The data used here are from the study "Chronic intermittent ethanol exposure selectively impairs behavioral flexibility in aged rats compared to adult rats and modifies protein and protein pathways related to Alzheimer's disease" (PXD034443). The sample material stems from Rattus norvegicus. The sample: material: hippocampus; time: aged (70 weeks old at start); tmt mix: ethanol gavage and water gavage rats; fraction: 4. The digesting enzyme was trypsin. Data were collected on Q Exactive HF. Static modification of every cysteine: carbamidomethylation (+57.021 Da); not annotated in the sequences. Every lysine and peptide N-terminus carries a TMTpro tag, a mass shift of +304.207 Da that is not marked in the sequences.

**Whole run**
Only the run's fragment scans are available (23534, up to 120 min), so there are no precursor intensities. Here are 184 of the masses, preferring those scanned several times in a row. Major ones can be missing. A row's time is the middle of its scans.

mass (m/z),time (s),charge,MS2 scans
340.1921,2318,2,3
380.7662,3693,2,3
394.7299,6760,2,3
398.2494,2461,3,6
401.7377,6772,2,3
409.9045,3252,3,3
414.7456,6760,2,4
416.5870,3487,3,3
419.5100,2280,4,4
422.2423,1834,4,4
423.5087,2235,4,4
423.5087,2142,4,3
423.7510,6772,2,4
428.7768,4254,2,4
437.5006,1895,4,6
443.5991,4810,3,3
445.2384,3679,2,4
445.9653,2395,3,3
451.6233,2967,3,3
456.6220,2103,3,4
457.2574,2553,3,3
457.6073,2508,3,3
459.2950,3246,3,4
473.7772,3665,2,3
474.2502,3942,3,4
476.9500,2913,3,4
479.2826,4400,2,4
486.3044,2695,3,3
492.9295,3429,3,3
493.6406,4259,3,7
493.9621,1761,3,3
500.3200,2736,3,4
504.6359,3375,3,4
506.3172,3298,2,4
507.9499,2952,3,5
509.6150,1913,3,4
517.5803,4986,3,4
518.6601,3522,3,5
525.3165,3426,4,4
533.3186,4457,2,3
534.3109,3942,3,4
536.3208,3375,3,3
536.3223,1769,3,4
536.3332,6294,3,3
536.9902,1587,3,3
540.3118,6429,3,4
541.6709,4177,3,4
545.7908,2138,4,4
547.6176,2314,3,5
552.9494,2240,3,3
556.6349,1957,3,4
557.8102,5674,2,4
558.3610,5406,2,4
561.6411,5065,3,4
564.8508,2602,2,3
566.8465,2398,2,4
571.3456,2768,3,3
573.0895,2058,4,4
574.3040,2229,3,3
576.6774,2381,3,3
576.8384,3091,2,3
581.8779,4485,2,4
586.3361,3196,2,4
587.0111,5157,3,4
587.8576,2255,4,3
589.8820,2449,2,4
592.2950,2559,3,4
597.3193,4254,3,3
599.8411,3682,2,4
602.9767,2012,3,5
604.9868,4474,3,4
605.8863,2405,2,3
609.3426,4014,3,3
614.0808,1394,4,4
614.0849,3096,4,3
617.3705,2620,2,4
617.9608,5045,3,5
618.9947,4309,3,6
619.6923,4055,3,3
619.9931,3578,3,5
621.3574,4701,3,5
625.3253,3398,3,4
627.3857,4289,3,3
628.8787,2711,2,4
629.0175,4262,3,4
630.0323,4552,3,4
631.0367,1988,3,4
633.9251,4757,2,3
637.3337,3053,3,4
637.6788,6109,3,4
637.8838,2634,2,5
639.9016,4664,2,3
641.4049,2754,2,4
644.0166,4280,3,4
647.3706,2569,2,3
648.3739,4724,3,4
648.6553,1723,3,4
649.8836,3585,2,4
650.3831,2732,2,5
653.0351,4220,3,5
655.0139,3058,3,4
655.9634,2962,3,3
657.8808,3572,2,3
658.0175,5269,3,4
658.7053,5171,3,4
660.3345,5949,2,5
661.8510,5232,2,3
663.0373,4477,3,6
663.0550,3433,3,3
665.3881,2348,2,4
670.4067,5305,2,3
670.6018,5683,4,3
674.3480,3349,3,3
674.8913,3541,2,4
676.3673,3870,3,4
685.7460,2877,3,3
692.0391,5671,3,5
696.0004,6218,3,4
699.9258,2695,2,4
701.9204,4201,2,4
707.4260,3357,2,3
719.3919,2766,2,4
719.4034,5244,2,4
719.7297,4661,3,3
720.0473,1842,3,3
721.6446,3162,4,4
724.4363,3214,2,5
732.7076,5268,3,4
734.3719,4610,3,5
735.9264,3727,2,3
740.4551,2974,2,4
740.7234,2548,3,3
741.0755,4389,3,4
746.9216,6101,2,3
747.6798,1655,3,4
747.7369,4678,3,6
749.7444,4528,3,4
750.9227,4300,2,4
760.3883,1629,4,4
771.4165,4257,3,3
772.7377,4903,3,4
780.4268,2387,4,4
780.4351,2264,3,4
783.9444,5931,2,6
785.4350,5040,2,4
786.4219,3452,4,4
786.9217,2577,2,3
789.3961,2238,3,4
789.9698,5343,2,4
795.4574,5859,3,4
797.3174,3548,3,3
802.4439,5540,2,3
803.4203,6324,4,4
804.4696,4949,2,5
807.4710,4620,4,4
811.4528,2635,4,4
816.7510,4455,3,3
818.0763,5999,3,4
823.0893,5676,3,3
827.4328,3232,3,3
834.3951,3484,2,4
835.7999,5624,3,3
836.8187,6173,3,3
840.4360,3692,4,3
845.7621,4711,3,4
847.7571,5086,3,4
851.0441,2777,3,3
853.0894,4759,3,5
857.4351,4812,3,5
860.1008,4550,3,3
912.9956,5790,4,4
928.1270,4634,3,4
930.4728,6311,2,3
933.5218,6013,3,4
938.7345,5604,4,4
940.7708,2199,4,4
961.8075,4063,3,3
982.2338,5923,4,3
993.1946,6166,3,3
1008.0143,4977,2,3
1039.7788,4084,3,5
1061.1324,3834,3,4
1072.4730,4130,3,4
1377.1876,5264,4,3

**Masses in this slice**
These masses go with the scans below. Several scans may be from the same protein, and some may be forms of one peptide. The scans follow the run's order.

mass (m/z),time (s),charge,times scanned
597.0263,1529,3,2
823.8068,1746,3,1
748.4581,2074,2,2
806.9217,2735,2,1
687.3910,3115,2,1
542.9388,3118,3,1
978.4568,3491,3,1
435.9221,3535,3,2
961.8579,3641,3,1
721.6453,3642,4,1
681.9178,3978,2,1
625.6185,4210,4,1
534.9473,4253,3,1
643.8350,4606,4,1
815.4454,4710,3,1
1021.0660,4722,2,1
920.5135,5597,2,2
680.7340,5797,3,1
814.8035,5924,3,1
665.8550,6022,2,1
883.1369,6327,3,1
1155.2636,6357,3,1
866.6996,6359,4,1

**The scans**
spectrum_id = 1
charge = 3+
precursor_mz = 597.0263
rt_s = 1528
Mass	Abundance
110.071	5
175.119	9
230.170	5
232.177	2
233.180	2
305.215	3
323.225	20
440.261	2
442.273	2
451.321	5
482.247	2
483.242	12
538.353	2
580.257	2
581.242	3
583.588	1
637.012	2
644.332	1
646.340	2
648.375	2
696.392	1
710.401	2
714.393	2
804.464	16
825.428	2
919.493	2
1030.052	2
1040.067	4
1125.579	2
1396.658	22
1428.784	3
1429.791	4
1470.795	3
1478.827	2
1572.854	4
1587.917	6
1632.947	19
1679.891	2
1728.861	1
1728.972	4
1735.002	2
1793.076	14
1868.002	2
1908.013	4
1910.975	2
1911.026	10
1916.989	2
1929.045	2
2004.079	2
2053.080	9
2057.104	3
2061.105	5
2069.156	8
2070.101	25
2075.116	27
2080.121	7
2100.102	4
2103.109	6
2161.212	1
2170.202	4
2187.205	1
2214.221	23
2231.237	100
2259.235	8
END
Assignment: no confident match

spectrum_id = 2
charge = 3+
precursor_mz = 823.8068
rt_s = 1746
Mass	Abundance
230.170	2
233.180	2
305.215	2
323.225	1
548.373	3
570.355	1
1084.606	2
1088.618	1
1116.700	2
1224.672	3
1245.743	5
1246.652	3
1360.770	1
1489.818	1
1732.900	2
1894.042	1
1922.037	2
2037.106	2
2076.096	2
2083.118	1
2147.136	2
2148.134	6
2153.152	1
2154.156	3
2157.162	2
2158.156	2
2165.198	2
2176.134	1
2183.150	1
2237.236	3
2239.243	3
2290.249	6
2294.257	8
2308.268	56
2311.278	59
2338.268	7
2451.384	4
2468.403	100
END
Assignment: KNEEDENKPK, carrying a sodium ion in place of a proton (+21.982 Da) at an undetermined site (confidence 40%)
Peak identities:
305.22  intact tag
548.37  y2
1224.67  b5
1245.74  y5
1360.77  y6
1489.82  y7
1732.90  y9
1894.04  a8
1922.04  b8

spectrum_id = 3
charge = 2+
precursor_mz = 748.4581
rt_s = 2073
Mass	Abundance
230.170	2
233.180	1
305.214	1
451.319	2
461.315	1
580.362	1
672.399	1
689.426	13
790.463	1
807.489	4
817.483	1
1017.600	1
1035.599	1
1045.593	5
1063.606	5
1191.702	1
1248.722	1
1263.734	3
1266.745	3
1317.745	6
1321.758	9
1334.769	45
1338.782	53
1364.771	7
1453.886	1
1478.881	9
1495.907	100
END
Assignment: RLDQVEK (confidence 90%)
Peak identities:
305.21  intact tag
451.32  y1
461.32  b1
580.36  y2
672.40  b3-NH3
689.43  b3
790.46  y4-NH3
807.49  y4
817.48  b4
1017.60  a6
1035.60  y6
1045.59  b6
1495.91  parent

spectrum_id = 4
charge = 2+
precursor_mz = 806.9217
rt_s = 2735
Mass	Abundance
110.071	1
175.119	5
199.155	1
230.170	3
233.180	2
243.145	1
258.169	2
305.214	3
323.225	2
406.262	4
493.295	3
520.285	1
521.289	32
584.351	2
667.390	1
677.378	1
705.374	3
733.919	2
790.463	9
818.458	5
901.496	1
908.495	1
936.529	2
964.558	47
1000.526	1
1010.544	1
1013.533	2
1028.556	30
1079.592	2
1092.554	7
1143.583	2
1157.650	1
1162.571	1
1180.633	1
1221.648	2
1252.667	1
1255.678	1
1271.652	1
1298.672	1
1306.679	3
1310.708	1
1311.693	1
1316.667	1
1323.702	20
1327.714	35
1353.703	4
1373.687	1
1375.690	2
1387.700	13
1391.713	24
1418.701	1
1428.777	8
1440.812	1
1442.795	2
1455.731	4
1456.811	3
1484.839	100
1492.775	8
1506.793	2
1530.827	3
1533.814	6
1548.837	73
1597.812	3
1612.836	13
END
Assignment: TDPSIM[+15.9949]GGM[+15.9949]IVR (confidence 90%)
Peak identities:
175.12  y1
305.21  intact tag
406.26  b1
493.30  a2
521.29  b2
584.35  y6-CH4SO
677.38  a4
705.37  b4
790.46  a5
818.46  b5
901.50  b6-CH4SO
1028.56  y10-CH4SO
1092.55  y10
1143.58  y11-CH4SO
1162.57  b9-CH4SO
1612.84  parent

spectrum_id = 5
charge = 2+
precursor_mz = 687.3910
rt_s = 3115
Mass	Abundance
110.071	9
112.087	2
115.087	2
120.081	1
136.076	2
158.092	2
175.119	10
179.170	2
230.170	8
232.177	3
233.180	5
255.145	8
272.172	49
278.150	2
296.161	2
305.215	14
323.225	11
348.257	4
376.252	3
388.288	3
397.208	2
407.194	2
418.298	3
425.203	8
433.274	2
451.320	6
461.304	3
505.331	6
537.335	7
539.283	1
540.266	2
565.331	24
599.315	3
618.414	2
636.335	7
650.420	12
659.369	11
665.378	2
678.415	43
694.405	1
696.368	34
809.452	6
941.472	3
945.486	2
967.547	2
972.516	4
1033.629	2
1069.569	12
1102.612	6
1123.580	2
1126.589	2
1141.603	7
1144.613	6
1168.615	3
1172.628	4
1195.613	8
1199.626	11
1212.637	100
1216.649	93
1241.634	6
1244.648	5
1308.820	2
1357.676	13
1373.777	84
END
Assignment: PYLPPTEPR (confidence 99%)
Peak identities:
112.09  imm. R-NH3
136.08  imm. Y
158.09  y1-NH3
175.12  y1
255.15  y2-NH3
272.17  y2
278.15  internal PPT-H2O
296.16  internal PPT
305.22  intact tag
425.20  internal PPTE
537.34  a2
565.33  b2
599.32  y5
650.42  a3
678.42  b3
696.37  y6
809.45  y7
972.52  y8
1102.61  b7
1373.78  parent

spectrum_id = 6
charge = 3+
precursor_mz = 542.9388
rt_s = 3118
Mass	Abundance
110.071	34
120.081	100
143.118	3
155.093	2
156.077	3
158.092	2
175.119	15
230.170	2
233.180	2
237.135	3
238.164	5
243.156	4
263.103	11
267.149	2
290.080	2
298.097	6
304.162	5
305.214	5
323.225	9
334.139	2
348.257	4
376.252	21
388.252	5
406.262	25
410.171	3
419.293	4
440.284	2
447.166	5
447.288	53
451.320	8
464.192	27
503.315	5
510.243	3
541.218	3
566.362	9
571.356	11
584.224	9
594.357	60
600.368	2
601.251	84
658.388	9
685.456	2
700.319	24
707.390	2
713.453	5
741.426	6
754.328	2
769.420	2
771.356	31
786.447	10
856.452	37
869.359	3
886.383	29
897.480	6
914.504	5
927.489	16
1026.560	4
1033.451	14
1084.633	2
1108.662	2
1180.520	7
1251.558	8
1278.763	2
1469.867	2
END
Assignment: AAFFDAVHCER (confidence 99%)
Peak identities:
110.07  imm. H
120.08  imm. F
158.09  y1-NH3
175.12  y1
237.14  internal VH
263.10  internal FD
290.08  internal CE
298.10  internal HC
304.16  y2
305.21  intact tag
334.14  internal FDA
348.26  a1
376.25  b1
410.17  internal FFD
419.29  a2
447.17  y3-NH3
447.29  b2
464.19  y3
566.36  a3
584.22  y4-NH3
594.36  b3
601.25  y4
700.32  y5
741.43  b4
754.33  y6-NH3
771.36  y6
856.45  b5
869.36  y7-NH3
886.38  y7
927.49  b6
1026.56  b7
1033.45  y8
1180.52  y9
1251.56  y10

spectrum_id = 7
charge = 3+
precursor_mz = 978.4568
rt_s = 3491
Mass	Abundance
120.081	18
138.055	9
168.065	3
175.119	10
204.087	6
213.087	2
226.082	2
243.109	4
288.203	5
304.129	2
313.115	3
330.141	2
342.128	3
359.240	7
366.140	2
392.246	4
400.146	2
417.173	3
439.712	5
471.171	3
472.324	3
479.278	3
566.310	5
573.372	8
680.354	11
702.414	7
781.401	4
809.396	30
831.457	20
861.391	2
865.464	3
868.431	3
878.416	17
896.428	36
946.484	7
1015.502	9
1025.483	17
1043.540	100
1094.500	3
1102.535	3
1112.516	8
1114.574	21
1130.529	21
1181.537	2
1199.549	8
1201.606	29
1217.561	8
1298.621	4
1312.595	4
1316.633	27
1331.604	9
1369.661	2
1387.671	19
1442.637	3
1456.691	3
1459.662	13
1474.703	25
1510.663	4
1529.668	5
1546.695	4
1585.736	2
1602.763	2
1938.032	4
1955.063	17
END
Assignment: SSSNESFSSNQSADSAPDEETLALR (confidence 99%)
Peak identities:
120.08  imm. F
175.12  y1
213.09  internal PD
243.11  internal NQ
288.20  y2
330.14  internal SNQ
342.13  internal PDE
359.24  y3
392.25  b1
417.17  internal SSNQ
471.17  internal PDEE
472.32  y4
479.28  b2
566.31  b3
573.37  y5
680.35  b4
702.41  y6
781.40  a5
809.40  b5
831.46  y7
868.43  a6
878.42  b6-H2O
896.43  b6
946.48  y8
1025.48  b7-H2O
1043.54  y9
1102.54  a8
1112.52  b8-H2O
1114.57  y10
1130.53  b8
1199.55  b9-H2O
1201.61  y11
1217.56  b9
1298.62  y12-H2O
1316.63  y12
1331.60  b10
1369.66  y13-H2O
1387.67  y13
1442.64  b11-NH3
1456.69  y14-H2O
1459.66  b11
1474.70  y14
1529.67  b12-NH3
1546.70  b12
1585.74  y15-NH3
1602.76  y15

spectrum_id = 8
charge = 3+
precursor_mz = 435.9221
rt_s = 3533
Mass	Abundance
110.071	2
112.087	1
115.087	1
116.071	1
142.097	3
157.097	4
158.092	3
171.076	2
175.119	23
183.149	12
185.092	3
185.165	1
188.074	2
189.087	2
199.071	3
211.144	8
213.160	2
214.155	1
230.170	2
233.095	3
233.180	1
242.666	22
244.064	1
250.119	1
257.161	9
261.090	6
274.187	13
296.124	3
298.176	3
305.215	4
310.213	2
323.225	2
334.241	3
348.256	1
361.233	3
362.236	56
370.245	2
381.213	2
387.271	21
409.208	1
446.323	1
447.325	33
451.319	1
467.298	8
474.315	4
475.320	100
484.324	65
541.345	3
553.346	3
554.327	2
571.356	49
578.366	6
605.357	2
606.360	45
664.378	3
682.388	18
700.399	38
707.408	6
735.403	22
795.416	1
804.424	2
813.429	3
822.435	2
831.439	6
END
Assignment: GIMESPIVR (confidence 99%)
Peak identities:
112.09  imm. R-NH3
157.10  internal SP-CO
158.09  y1-NH3
175.12  y1
183.15  internal PI-CO
185.09  internal SP
185.17  internal IV-CO
211.14  internal PI
213.16  internal IV
233.10  internal ME-CO
242.67  y4++
257.16  y2-NH3
261.09  internal ME
274.19  y2
298.18  internal SPI
305.22  intact tag
310.21  internal PIV
334.24  a1
362.24  b1
370.25  y3-NH3
387.27  y3
447.33  a2
467.30  y4-NH3
475.32  b2
484.32  y4
553.35  y5-H2O
554.33  y5-NH3
571.36  y5
578.37  a3
606.36  b3
682.39  y6-H2O
700.40  y6
707.41  a4
735.40  b4
804.42  b5-H2O
813.43  y7-H2O
822.44  b5
831.44  y7

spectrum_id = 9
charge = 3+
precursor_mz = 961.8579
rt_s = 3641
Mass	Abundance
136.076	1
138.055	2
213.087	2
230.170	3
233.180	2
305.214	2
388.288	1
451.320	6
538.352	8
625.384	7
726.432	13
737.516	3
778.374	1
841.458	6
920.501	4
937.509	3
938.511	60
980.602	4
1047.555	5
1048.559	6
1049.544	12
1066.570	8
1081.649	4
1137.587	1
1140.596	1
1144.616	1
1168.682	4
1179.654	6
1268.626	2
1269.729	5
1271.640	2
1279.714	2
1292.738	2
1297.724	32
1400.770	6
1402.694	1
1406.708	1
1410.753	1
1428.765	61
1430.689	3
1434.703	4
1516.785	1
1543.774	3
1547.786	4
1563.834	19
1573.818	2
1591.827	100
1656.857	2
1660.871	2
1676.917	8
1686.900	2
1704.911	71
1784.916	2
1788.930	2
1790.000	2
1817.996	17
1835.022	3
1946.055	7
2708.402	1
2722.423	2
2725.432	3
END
Assignment: KGGETSEMYLIQPDTSSK (confidence 99%)
Peak identities:
136.08  imm. Y
213.09  internal PD
305.21  intact tag
451.32  y1
538.35  y2
625.38  y3
726.43  y4
737.52  b1
841.46  y5
920.50  y6-H2O
938.51  y6
980.60  b4
1048.56  y7-H2O
1049.54  y7-NH3
1066.57  y7
1081.65  b5
1168.68  b6
1179.65  y8
1269.73  a7
1279.71  b7-H2O
1292.74  y9
1297.72  b7
1400.77  a8
1410.75  b8-H2O
1428.77  b8
1563.83  a9
1573.82  b9-H2O
1591.83  b9
1676.92  a10
1686.90  b10-H2O
1704.91  b10
1784.92  y13-H2O
1790.00  a11
1818.00  b11
1946.06  b12

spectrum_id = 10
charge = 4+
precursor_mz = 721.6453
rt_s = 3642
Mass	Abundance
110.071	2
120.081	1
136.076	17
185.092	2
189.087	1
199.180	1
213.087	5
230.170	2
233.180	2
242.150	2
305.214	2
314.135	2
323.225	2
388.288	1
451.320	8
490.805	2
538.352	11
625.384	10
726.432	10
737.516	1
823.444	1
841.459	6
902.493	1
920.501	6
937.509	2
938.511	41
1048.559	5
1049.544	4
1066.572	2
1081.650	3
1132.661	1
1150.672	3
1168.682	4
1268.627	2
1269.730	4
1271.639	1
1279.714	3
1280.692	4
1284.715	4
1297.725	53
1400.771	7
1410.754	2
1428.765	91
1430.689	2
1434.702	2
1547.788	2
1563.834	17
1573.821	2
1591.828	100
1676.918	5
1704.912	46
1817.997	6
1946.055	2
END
The same neutral mass as scan 9, at another charge and at about the same time. The peaks in common include scan 9's b12, y1, y2, y3, y4, y5, y6 and y7.
Assignment: KGGETSEMYLIQPDTSSK (confidence 99%)
Peak identities:
136.08  imm. Y
185.09  internal PD-CO
189.09  internal TS
213.09  internal PD
242.15  internal IQ
305.21  intact tag
314.14  internal PDT
451.32  y1
490.81  b4++
538.35  y2
625.38  y3
726.43  y4
737.52  b1
823.44  y5-H2O
841.46  y5
920.50  y6-H2O
938.51  y6
1048.56  y7-H2O
1049.54  y7-NH3
1066.57  y7
1081.65  b5
1150.67  b6-H2O
1168.68  b6
1269.73  a7
1279.71  b7-H2O
1280.69  b7-NH3
1297.73  b7
1400.77  a8
1410.75  b8-H2O
1428.77  b8
1563.83  a9
1573.82  b9-H2O
1591.83  b9
1676.92  a10
1704.91  b10
1818.00  b11
1946.06  b12

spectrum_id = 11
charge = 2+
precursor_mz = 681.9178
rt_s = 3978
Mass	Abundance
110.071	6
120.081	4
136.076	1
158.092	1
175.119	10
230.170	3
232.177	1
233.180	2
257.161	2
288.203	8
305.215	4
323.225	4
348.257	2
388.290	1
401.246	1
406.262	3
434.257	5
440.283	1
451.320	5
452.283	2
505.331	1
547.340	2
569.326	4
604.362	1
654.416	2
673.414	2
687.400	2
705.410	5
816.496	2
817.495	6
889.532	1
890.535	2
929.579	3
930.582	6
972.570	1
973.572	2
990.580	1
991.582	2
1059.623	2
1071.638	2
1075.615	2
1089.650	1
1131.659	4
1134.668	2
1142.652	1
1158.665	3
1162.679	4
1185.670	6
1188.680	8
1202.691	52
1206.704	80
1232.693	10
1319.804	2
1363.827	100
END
Assignment: EIGTLATVVR (confidence 90%)
Peak identities:
158.09  y1-NH3
175.12  y1
257.16  y2-NH3
305.22  intact tag
406.26  a1
434.26  b1
547.34  b2
604.36  b3
687.40  b4-H2O
705.41  b4
816.50  y8
889.53  b6
929.58  y9
972.57  b7-H2O
990.58  b7
1071.64  b8-H2O
1089.65  b8

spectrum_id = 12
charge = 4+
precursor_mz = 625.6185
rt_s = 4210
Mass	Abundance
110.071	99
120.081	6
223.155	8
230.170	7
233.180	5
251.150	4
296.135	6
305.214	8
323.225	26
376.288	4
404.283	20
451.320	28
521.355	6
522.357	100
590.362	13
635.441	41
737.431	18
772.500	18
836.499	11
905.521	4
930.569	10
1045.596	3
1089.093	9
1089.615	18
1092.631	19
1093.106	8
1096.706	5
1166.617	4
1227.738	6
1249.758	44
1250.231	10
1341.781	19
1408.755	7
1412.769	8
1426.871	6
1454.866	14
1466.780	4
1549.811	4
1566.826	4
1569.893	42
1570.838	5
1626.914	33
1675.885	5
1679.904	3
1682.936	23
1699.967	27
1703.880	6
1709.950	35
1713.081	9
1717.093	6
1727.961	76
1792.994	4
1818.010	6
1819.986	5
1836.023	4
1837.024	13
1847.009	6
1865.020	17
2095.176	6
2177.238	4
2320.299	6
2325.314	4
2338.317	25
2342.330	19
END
Assignment: no reliable match

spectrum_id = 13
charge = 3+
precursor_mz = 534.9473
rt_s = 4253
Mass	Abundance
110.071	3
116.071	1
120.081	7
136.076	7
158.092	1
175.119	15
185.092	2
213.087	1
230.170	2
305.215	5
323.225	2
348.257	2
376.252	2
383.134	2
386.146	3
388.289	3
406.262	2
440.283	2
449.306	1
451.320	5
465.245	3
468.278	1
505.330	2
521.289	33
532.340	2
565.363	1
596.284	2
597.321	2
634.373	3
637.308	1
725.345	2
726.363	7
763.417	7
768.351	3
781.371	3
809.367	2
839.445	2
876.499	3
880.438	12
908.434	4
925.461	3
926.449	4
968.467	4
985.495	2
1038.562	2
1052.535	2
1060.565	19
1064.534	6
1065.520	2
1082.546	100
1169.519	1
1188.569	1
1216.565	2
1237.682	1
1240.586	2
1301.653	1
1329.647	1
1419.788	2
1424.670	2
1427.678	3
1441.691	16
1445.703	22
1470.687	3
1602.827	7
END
Assignment: none found

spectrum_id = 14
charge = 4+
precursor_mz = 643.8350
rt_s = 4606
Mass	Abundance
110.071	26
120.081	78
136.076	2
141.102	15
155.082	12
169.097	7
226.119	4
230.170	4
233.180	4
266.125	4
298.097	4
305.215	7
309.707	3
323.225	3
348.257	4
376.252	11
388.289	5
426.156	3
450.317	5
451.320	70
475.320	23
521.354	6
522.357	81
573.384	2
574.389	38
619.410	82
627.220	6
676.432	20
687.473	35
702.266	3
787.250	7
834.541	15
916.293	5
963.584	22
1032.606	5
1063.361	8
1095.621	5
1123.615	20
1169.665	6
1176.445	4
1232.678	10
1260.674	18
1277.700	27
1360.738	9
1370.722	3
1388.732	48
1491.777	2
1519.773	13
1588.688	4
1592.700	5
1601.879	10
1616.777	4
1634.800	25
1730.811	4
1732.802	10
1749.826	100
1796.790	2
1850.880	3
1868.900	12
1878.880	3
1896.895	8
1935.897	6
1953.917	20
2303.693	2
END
Assignment: AVVLFECHQMDDFGPAK (confidence 99%)
Peak identities:
110.07  imm. H
120.08  imm. F
141.10  internal PA-CO
155.08  internal GP
169.10  internal PA
226.12  internal GPA
266.13  internal HQ
298.10  internal CH
305.22  intact tag
348.26  a1
376.25  b1
426.16  internal CHQ
451.32  y1
475.32  b2
522.36  y2
574.39  b3
619.41  y3
676.43  y4
687.47  b4
834.54  b5
963.58  b6
1095.62  a7
1123.62  b7
1232.68  a8
1260.67  b8
1360.74  a9
1370.72  b9-H2O
1388.73  b9
1491.78  a10
1519.77  b10
1616.78  b11-H2O
1634.80  b11
1732.80  b12-NH3
1749.83  b12
1868.90  a13
1878.88  b13-H2O
1896.90  b13
1935.90  b14-H2O
1953.92  b14

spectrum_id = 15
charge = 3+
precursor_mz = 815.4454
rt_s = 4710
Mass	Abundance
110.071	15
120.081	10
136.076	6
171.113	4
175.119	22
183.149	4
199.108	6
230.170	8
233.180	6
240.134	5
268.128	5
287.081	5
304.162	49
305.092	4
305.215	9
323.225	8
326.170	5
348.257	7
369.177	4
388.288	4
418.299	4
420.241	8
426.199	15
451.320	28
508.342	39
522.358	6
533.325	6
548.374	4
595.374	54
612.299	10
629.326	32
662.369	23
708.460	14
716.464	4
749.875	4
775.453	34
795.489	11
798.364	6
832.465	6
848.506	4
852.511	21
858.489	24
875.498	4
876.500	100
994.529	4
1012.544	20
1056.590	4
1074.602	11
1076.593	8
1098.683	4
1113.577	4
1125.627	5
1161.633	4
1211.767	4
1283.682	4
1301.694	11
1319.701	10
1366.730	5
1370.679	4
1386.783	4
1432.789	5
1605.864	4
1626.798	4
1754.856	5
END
Assignment: DLELTPTSGTLCGSLSGK (confidence 99%)
Peak identities:
171.11  internal TP-CO
199.11  internal TP
287.08  internal CGS-H2O
305.09  internal CGS
305.22  intact tag
420.24  b1
451.32  y1
508.34  y2
533.33  b2
595.37  y3
662.37  b3
708.46  y4
775.45  b4
795.49  y5
848.51  a5
852.51  y6
858.49  b5-H2O
876.50  b5
994.53  y7-H2O
1012.54  y7
1056.59  b7-H2O
1074.60  b7
1125.63  y8
1161.63  b8
1301.69  b10-H2O
1319.70  b10
1432.79  b11

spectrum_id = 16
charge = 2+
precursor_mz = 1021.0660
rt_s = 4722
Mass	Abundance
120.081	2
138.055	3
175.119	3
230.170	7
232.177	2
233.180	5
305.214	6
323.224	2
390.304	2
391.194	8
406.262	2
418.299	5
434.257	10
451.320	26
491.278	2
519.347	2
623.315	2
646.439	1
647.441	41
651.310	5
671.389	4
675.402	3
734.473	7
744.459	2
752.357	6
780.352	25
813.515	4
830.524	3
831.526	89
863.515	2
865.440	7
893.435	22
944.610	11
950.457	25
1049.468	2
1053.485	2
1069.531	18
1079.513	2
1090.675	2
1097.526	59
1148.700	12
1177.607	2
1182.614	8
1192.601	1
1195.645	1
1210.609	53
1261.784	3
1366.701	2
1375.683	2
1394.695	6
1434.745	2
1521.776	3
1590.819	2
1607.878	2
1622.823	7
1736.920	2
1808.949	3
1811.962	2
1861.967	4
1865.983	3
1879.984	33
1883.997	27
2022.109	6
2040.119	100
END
Assignment: EGCEIGFIPSPVK (confidence 99%)
Peak identities:
120.08  imm. F
305.21  intact tag
406.26  a1
434.26  b1
451.32  y1
491.28  b2
623.32  a3
647.44  y3
651.31  b3
734.47  y4
752.36  a4
780.35  b4
813.52  y5-H2O
831.53  y5
865.44  a5
893.44  b5
944.61  y6
950.46  b6
1069.53  a7
1079.51  b7-H2O
1097.53  b7
1148.70  y8
1182.61  a8
1192.60  b8-H2O
1210.61  b8
1261.78  y9
1366.70  a10
1394.70  b10
1590.82  b12
1607.88  y12

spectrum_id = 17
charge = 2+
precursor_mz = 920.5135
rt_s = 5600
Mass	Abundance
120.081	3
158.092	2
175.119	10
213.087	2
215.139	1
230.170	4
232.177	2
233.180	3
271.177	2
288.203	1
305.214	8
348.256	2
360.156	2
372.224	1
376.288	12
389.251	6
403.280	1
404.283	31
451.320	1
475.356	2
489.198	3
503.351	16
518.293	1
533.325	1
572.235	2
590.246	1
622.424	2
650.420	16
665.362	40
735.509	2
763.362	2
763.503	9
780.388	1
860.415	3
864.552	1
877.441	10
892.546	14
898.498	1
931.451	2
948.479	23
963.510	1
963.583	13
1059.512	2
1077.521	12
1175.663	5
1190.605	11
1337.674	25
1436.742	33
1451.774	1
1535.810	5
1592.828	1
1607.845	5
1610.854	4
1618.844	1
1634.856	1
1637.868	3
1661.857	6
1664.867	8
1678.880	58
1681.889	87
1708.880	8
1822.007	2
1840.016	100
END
Assignment: VVFIEAPDFETLR (confidence 99%)
Peak identities:
120.08  imm. F
158.09  y1-NH3
175.12  y1
213.09  internal PD
215.14  internal TL
271.18  y2-NH3
288.20  y2
305.21  intact tag
360.16  internal PDF
372.22  y3-NH3
376.29  a1
389.25  y3
404.28  b1
475.36  a2
489.20  internal PDFE
503.35  b2
518.29  y4
590.25  internal PDFET
622.42  a3
650.42  b3
665.36  y5
735.51  a4
763.36  y6-NH3
763.50  b4
780.39  y6
860.42  y7-NH3
864.55  a5
877.44  y7
892.55  b5
931.45  y8-NH3
948.48  y8
963.58  b6
1059.51  y9-H2O
1077.52  y9
1175.66  b8
1190.61  y10
1337.67  y11
1436.74  y12
1451.77  b10
1840.02  parent

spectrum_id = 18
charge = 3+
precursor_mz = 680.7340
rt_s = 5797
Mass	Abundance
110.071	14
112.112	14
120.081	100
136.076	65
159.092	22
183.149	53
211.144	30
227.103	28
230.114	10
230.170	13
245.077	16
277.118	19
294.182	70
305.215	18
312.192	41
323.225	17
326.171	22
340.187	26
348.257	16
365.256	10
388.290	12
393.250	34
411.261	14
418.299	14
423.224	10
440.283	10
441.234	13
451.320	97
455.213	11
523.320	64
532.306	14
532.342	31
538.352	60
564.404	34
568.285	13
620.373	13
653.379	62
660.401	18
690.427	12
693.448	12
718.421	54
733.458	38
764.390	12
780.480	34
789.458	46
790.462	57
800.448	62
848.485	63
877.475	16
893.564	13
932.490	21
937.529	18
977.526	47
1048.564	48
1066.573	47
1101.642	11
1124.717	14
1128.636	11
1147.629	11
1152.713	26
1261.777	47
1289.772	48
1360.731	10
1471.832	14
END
Assignment: AFPLDEAVLSELK (confidence 99%)
Peak identities:
120.08  imm. F
305.22  intact tag
326.17  internal PLD
348.26  a1
451.32  y1
455.21  internal PLDE
523.32  b2
532.34  y7++
564.40  y2
620.37  b3
693.45  y3
733.46  b4
780.48  y4
848.49  b5
893.56  y5
977.53  b6
1048.56  b7
1147.63  b8

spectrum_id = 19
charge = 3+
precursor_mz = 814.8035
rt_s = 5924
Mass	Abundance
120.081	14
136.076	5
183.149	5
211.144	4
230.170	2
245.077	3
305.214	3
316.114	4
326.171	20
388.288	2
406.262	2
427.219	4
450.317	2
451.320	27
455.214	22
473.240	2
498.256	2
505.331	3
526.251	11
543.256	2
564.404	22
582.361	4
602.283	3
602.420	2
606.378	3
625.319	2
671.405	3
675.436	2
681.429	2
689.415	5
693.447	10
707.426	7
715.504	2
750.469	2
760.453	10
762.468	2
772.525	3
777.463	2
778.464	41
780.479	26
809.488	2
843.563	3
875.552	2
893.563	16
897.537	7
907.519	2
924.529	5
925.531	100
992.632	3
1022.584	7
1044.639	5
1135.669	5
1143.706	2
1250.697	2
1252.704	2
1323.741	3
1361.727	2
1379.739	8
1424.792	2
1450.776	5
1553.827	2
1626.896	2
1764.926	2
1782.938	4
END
Against scan 18, this peptide measures about 402.21 Da heavier. The peaks in common include that scan's y1, y2, y3, y4 and y5. Shifted by that mass: that scan's b2 to 925.53 (b6 here), b3 to 1022.58 (b7 here), b4 to 1135.67 (b8 here), b5 to 1250.70 (b9 here), b6 to 1379.74 (b10 here).
Assignment: TVTTAFPLDEAVLSELK (confidence 99%)
Peak identities:
120.08  imm. F
183.15  internal PL-CO
211.14  internal PL
245.08  internal DE
305.21  intact tag
316.11  internal DEA
326.17  internal PLD
406.26  b1
451.32  y1
455.21  internal PLDE
473.24  internal FPLD
505.33  b2
526.25  internal PLDEA
564.40  y2
606.38  b3
625.32  internal PLDEAV
675.44  y3-H2O
689.42  b4-H2O
693.45  y3
707.43  b4
750.47  a5
760.45  b5-H2O
762.47  y4-H2O
778.46  b5
780.48  y4
875.55  y5-H2O
893.56  y5
897.54  a6
907.52  b6-H2O
925.53  b6
992.63  y6
1022.58  b7
1135.67  b8
1250.70  b9
1361.73  b10-H2O
1379.74  b10
1450.78  b11

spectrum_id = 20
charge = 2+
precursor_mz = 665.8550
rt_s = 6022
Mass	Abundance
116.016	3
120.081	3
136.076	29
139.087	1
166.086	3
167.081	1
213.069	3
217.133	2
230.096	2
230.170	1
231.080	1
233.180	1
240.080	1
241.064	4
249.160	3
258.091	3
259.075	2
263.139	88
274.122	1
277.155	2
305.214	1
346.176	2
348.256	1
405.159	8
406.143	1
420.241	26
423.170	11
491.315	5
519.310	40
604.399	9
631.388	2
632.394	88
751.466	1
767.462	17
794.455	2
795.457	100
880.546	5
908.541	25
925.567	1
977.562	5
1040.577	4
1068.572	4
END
Assignment: DVIYICPF (confidence 99%)
Peak identities:
120.08  imm. F
136.08  imm. Y
166.09  y1
230.10  internal CP-CO
249.16  internal IY-CO
258.09  internal CP
263.14  y2
274.12  internal IC
277.16  internal IY
305.21  intact tag
405.16  y3-H2O
420.24  b1
423.17  y3
491.32  a2
519.31  b2
604.40  a3
632.39  b3
767.46  a4
795.46  b4
880.55  a5
908.54  b5
1040.58  a6
1068.57  b6

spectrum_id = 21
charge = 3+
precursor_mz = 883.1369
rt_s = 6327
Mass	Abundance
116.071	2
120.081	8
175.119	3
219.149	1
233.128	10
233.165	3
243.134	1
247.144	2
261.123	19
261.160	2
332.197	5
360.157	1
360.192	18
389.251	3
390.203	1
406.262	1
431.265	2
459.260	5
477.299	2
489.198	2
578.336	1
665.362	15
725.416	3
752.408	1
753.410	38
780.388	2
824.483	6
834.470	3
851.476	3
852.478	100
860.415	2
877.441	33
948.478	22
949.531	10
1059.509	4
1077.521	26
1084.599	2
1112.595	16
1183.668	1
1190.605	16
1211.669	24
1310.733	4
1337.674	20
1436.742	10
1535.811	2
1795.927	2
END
Relative to scan 17, this peptide measures about 807.38 Da heavier. The peaks in common include that scan's y5, y6, y7, y8, y9, y10, y11 and y12. Moved by the same mass: that scan's b1 to 1211.67 (b8 here), b2 to 1310.73 (b9 here).
Assignment: TAEFVPYVVFIEAPDFETLR (confidence 99%)
Peak identities:
120.08  imm. F
175.12  y1
219.15  internal FV-CO
233.13  internal PY-CO
233.17  internal FI-CO
243.13  internal IE
247.14  internal FV
261.12  internal PY
261.16  internal FI
360.16  internal PDF
360.19  internal VPY
389.25  y3
390.20  internal FIE
406.26  b1
459.26  internal VPYV
477.30  b2
489.20  internal PDFE
665.36  y5
725.42  a4
753.41  b4
780.39  y6
824.48  a5
834.47  b5-H2O
852.48  b5
860.42  y7-NH3
877.44  y7
948.48  y8
949.53  b6
1059.51  y9-H2O
1077.52  y9
1084.60  a7
1112.60  b7
1183.67  a8
1190.61  y10
1211.67  b8
1310.73  b9
1337.67  y11
1436.74  y12
1535.81  y13
1795.93  y15

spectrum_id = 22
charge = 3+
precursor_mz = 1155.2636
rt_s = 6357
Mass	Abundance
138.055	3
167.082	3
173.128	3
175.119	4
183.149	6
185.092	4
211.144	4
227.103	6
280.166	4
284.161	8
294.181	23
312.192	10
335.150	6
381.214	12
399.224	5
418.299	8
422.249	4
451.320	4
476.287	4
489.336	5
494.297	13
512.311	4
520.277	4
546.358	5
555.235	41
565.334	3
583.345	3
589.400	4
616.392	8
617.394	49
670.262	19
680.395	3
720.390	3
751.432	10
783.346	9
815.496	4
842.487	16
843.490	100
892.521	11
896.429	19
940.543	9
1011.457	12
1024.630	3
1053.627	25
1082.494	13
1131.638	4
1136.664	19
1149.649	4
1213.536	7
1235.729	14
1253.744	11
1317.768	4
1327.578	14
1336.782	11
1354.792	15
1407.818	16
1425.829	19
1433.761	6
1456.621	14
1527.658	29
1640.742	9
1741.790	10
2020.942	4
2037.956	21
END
Assignment: IAGAPEPLTVTAPSLTIAENMADLIDGYCR (confidence 99%)
Peak identities:
167.08  internal PS-H2O
175.12  y1
183.15  internal PL-CO
185.09  internal PS
211.14  internal PL
227.10  internal PE
294.18  internal PLT-H2O
312.19  internal PLT
335.15  y2
399.22  internal PSLT
418.30  b1
489.34  b2
512.31  internal PLTVT
546.36  b3
555.24  y4
583.35  internal PLTVTA
589.40  a4
617.39  b4
670.26  y5
783.35  y6
815.50  a6
843.49  b6
896.43  y7
940.54  b7
1011.46  y8
1053.63  b8
1082.49  y9
1136.66  b9-H2O
1213.54  y10
1235.73  b10-H2O
1253.74  b10
1327.58  y11
1336.78  b11-H2O
1354.79  b11
1407.82  b12-H2O
1425.83  b12
1456.62  y12
1527.66  y13
1640.74  y14
1741.79  y15
2020.94  y18-H2O

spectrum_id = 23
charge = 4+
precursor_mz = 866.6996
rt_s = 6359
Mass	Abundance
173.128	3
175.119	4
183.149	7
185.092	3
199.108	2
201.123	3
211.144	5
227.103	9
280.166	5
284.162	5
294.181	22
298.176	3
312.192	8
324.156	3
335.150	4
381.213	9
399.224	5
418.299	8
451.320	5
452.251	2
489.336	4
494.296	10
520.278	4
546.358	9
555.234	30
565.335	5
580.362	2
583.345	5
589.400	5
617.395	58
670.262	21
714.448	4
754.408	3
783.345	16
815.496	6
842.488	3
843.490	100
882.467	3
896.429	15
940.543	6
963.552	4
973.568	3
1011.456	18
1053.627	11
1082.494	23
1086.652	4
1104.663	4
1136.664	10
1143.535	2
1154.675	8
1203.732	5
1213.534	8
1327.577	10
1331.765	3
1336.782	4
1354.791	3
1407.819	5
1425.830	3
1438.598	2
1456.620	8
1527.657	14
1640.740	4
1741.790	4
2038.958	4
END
Same neutral mass as scan 22, at another charge and at about the same time. The peaks in common include that scan's y8, y9, y10, y11, y12, y13, y14 and y15.
Assignment: IAGAPEPLTVTAPSLTIAENMADLIDGYCR (confidence 99%)
Peak identities:
173.13  internal TV-CO
175.12  y1
183.15  internal PL-CO
185.09  internal PS
199.11  internal PE-CO
201.12  internal TV
211.14  internal PL
227.10  internal PE
280.17  internal PSL-H2O
294.18  internal PLT-H2O
298.18  internal PSL
312.19  internal PLT
324.16  internal PEP
335.15  y2
399.22  internal PSLT
418.30  b1
489.34  b2
546.36  b3
555.23  y4
583.35  internal PLTVTA
589.40  a4
617.40  b4
670.26  y5
714.45  b5
783.35  y6
815.50  a6
843.49  b6
896.43  y7
940.54  b7
1011.46  y8
1053.63  b8
1082.49  y9
1136.66  b9-H2O
1154.68  b9
1213.53  y10
1327.58  y11
1336.78  b11-H2O
1354.79  b11
1407.82  b12-H2O
1425.83  b12
1438.60  y12-H2O
1456.62  y12
1527.66  y13
1640.74  y14
1741.79  y15
2038.96  y18

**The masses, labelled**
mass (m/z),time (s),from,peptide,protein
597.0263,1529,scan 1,unknown,-
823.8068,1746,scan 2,KNEEDENKPK with a sodium ion in place of a proton (+21.982 Da) (unlocalised) (only a guess),"SBF1/SBF2 domain-containing protein (A6IZL7), if the peptide is right"
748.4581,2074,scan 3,RLDQVEK,Atp5po
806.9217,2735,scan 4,TDPSIM[+15.9949]GGM[+15.9949]IVR,Atp5po
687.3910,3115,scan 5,PYLPPTEPR,SBF1/SBF2 domain-containing protein (A6IZL7)
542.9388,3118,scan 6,AAFFDAVHCER,SBF1/SBF2 domain-containing protein (A6IZL7)
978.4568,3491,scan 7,SSSNESFSSNQSADSAPDEETLALR,SBF1/SBF2 domain-containing protein (A6IZL7)
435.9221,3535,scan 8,GIMESPIVR,Mpp2
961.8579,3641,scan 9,KGGETSEMYLIQPDTSSK,Fgb
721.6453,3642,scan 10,KGGETSEMYLIQPDTSSK,Fgb
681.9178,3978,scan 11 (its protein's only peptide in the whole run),EIGTLATVVR,Abi3 (rests on one peptide)
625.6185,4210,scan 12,unknown,-
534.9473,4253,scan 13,unknown,-
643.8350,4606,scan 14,AVVLFECHQMDDFGPAK,SBF1/SBF2 domain-containing protein (A6IZL7)
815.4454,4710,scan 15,DLELTPTSGTLCGSLSGK,Mpp2
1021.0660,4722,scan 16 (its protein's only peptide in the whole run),EGCEIGFIPSPVK,Cacnb2 (rests on one peptide)
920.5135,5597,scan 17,VVFIEAPDFETLR,Mpp2
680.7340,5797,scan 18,AFPLDEAVLSELK,Atp5po
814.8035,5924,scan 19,TVTTAFPLDEAVLSELK,Atp5po
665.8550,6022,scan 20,DVIYICPF,Mtmr1
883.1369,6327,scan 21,TAEFVPYVVFIEAPDFETLR,Mpp2
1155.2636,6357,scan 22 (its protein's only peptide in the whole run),IAGAPEPLTVTAPSLTIAENMADLIDGYCR,Ptk2 (rests on one peptide)
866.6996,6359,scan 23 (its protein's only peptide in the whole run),IAGAPEPLTVTAPSLTIAENMADLIDGYCR,Ptk2 (rests on one peptide)

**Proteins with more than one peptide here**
- Scans 3, 4, 18 and 19: 4 peptides of ATP synthase peripheral stalk subunit OSCP, mitochondrial (Atp5po, Q06647). These scans cover residues 54-60, 142-158 and 177-188 of its 213 residues.
- Scans 5, 6, 7 and 14: 4 peptides of SBF1/SBF2 domain-containing protein (6430548M08Rikl, A6IZL7). These scans cover residues 72-96, 163-179, 194-202 and 305-315 of its 407 residues. Scan 2 may belong here too.
- Scans 8, 15, 17 and 21: 4 peptides of MAGUK p55 subfamily member 2 (Mpp2, D3ZAA9). These scans cover residues 38-46, 299-316 and 458-477 of its 552 residues.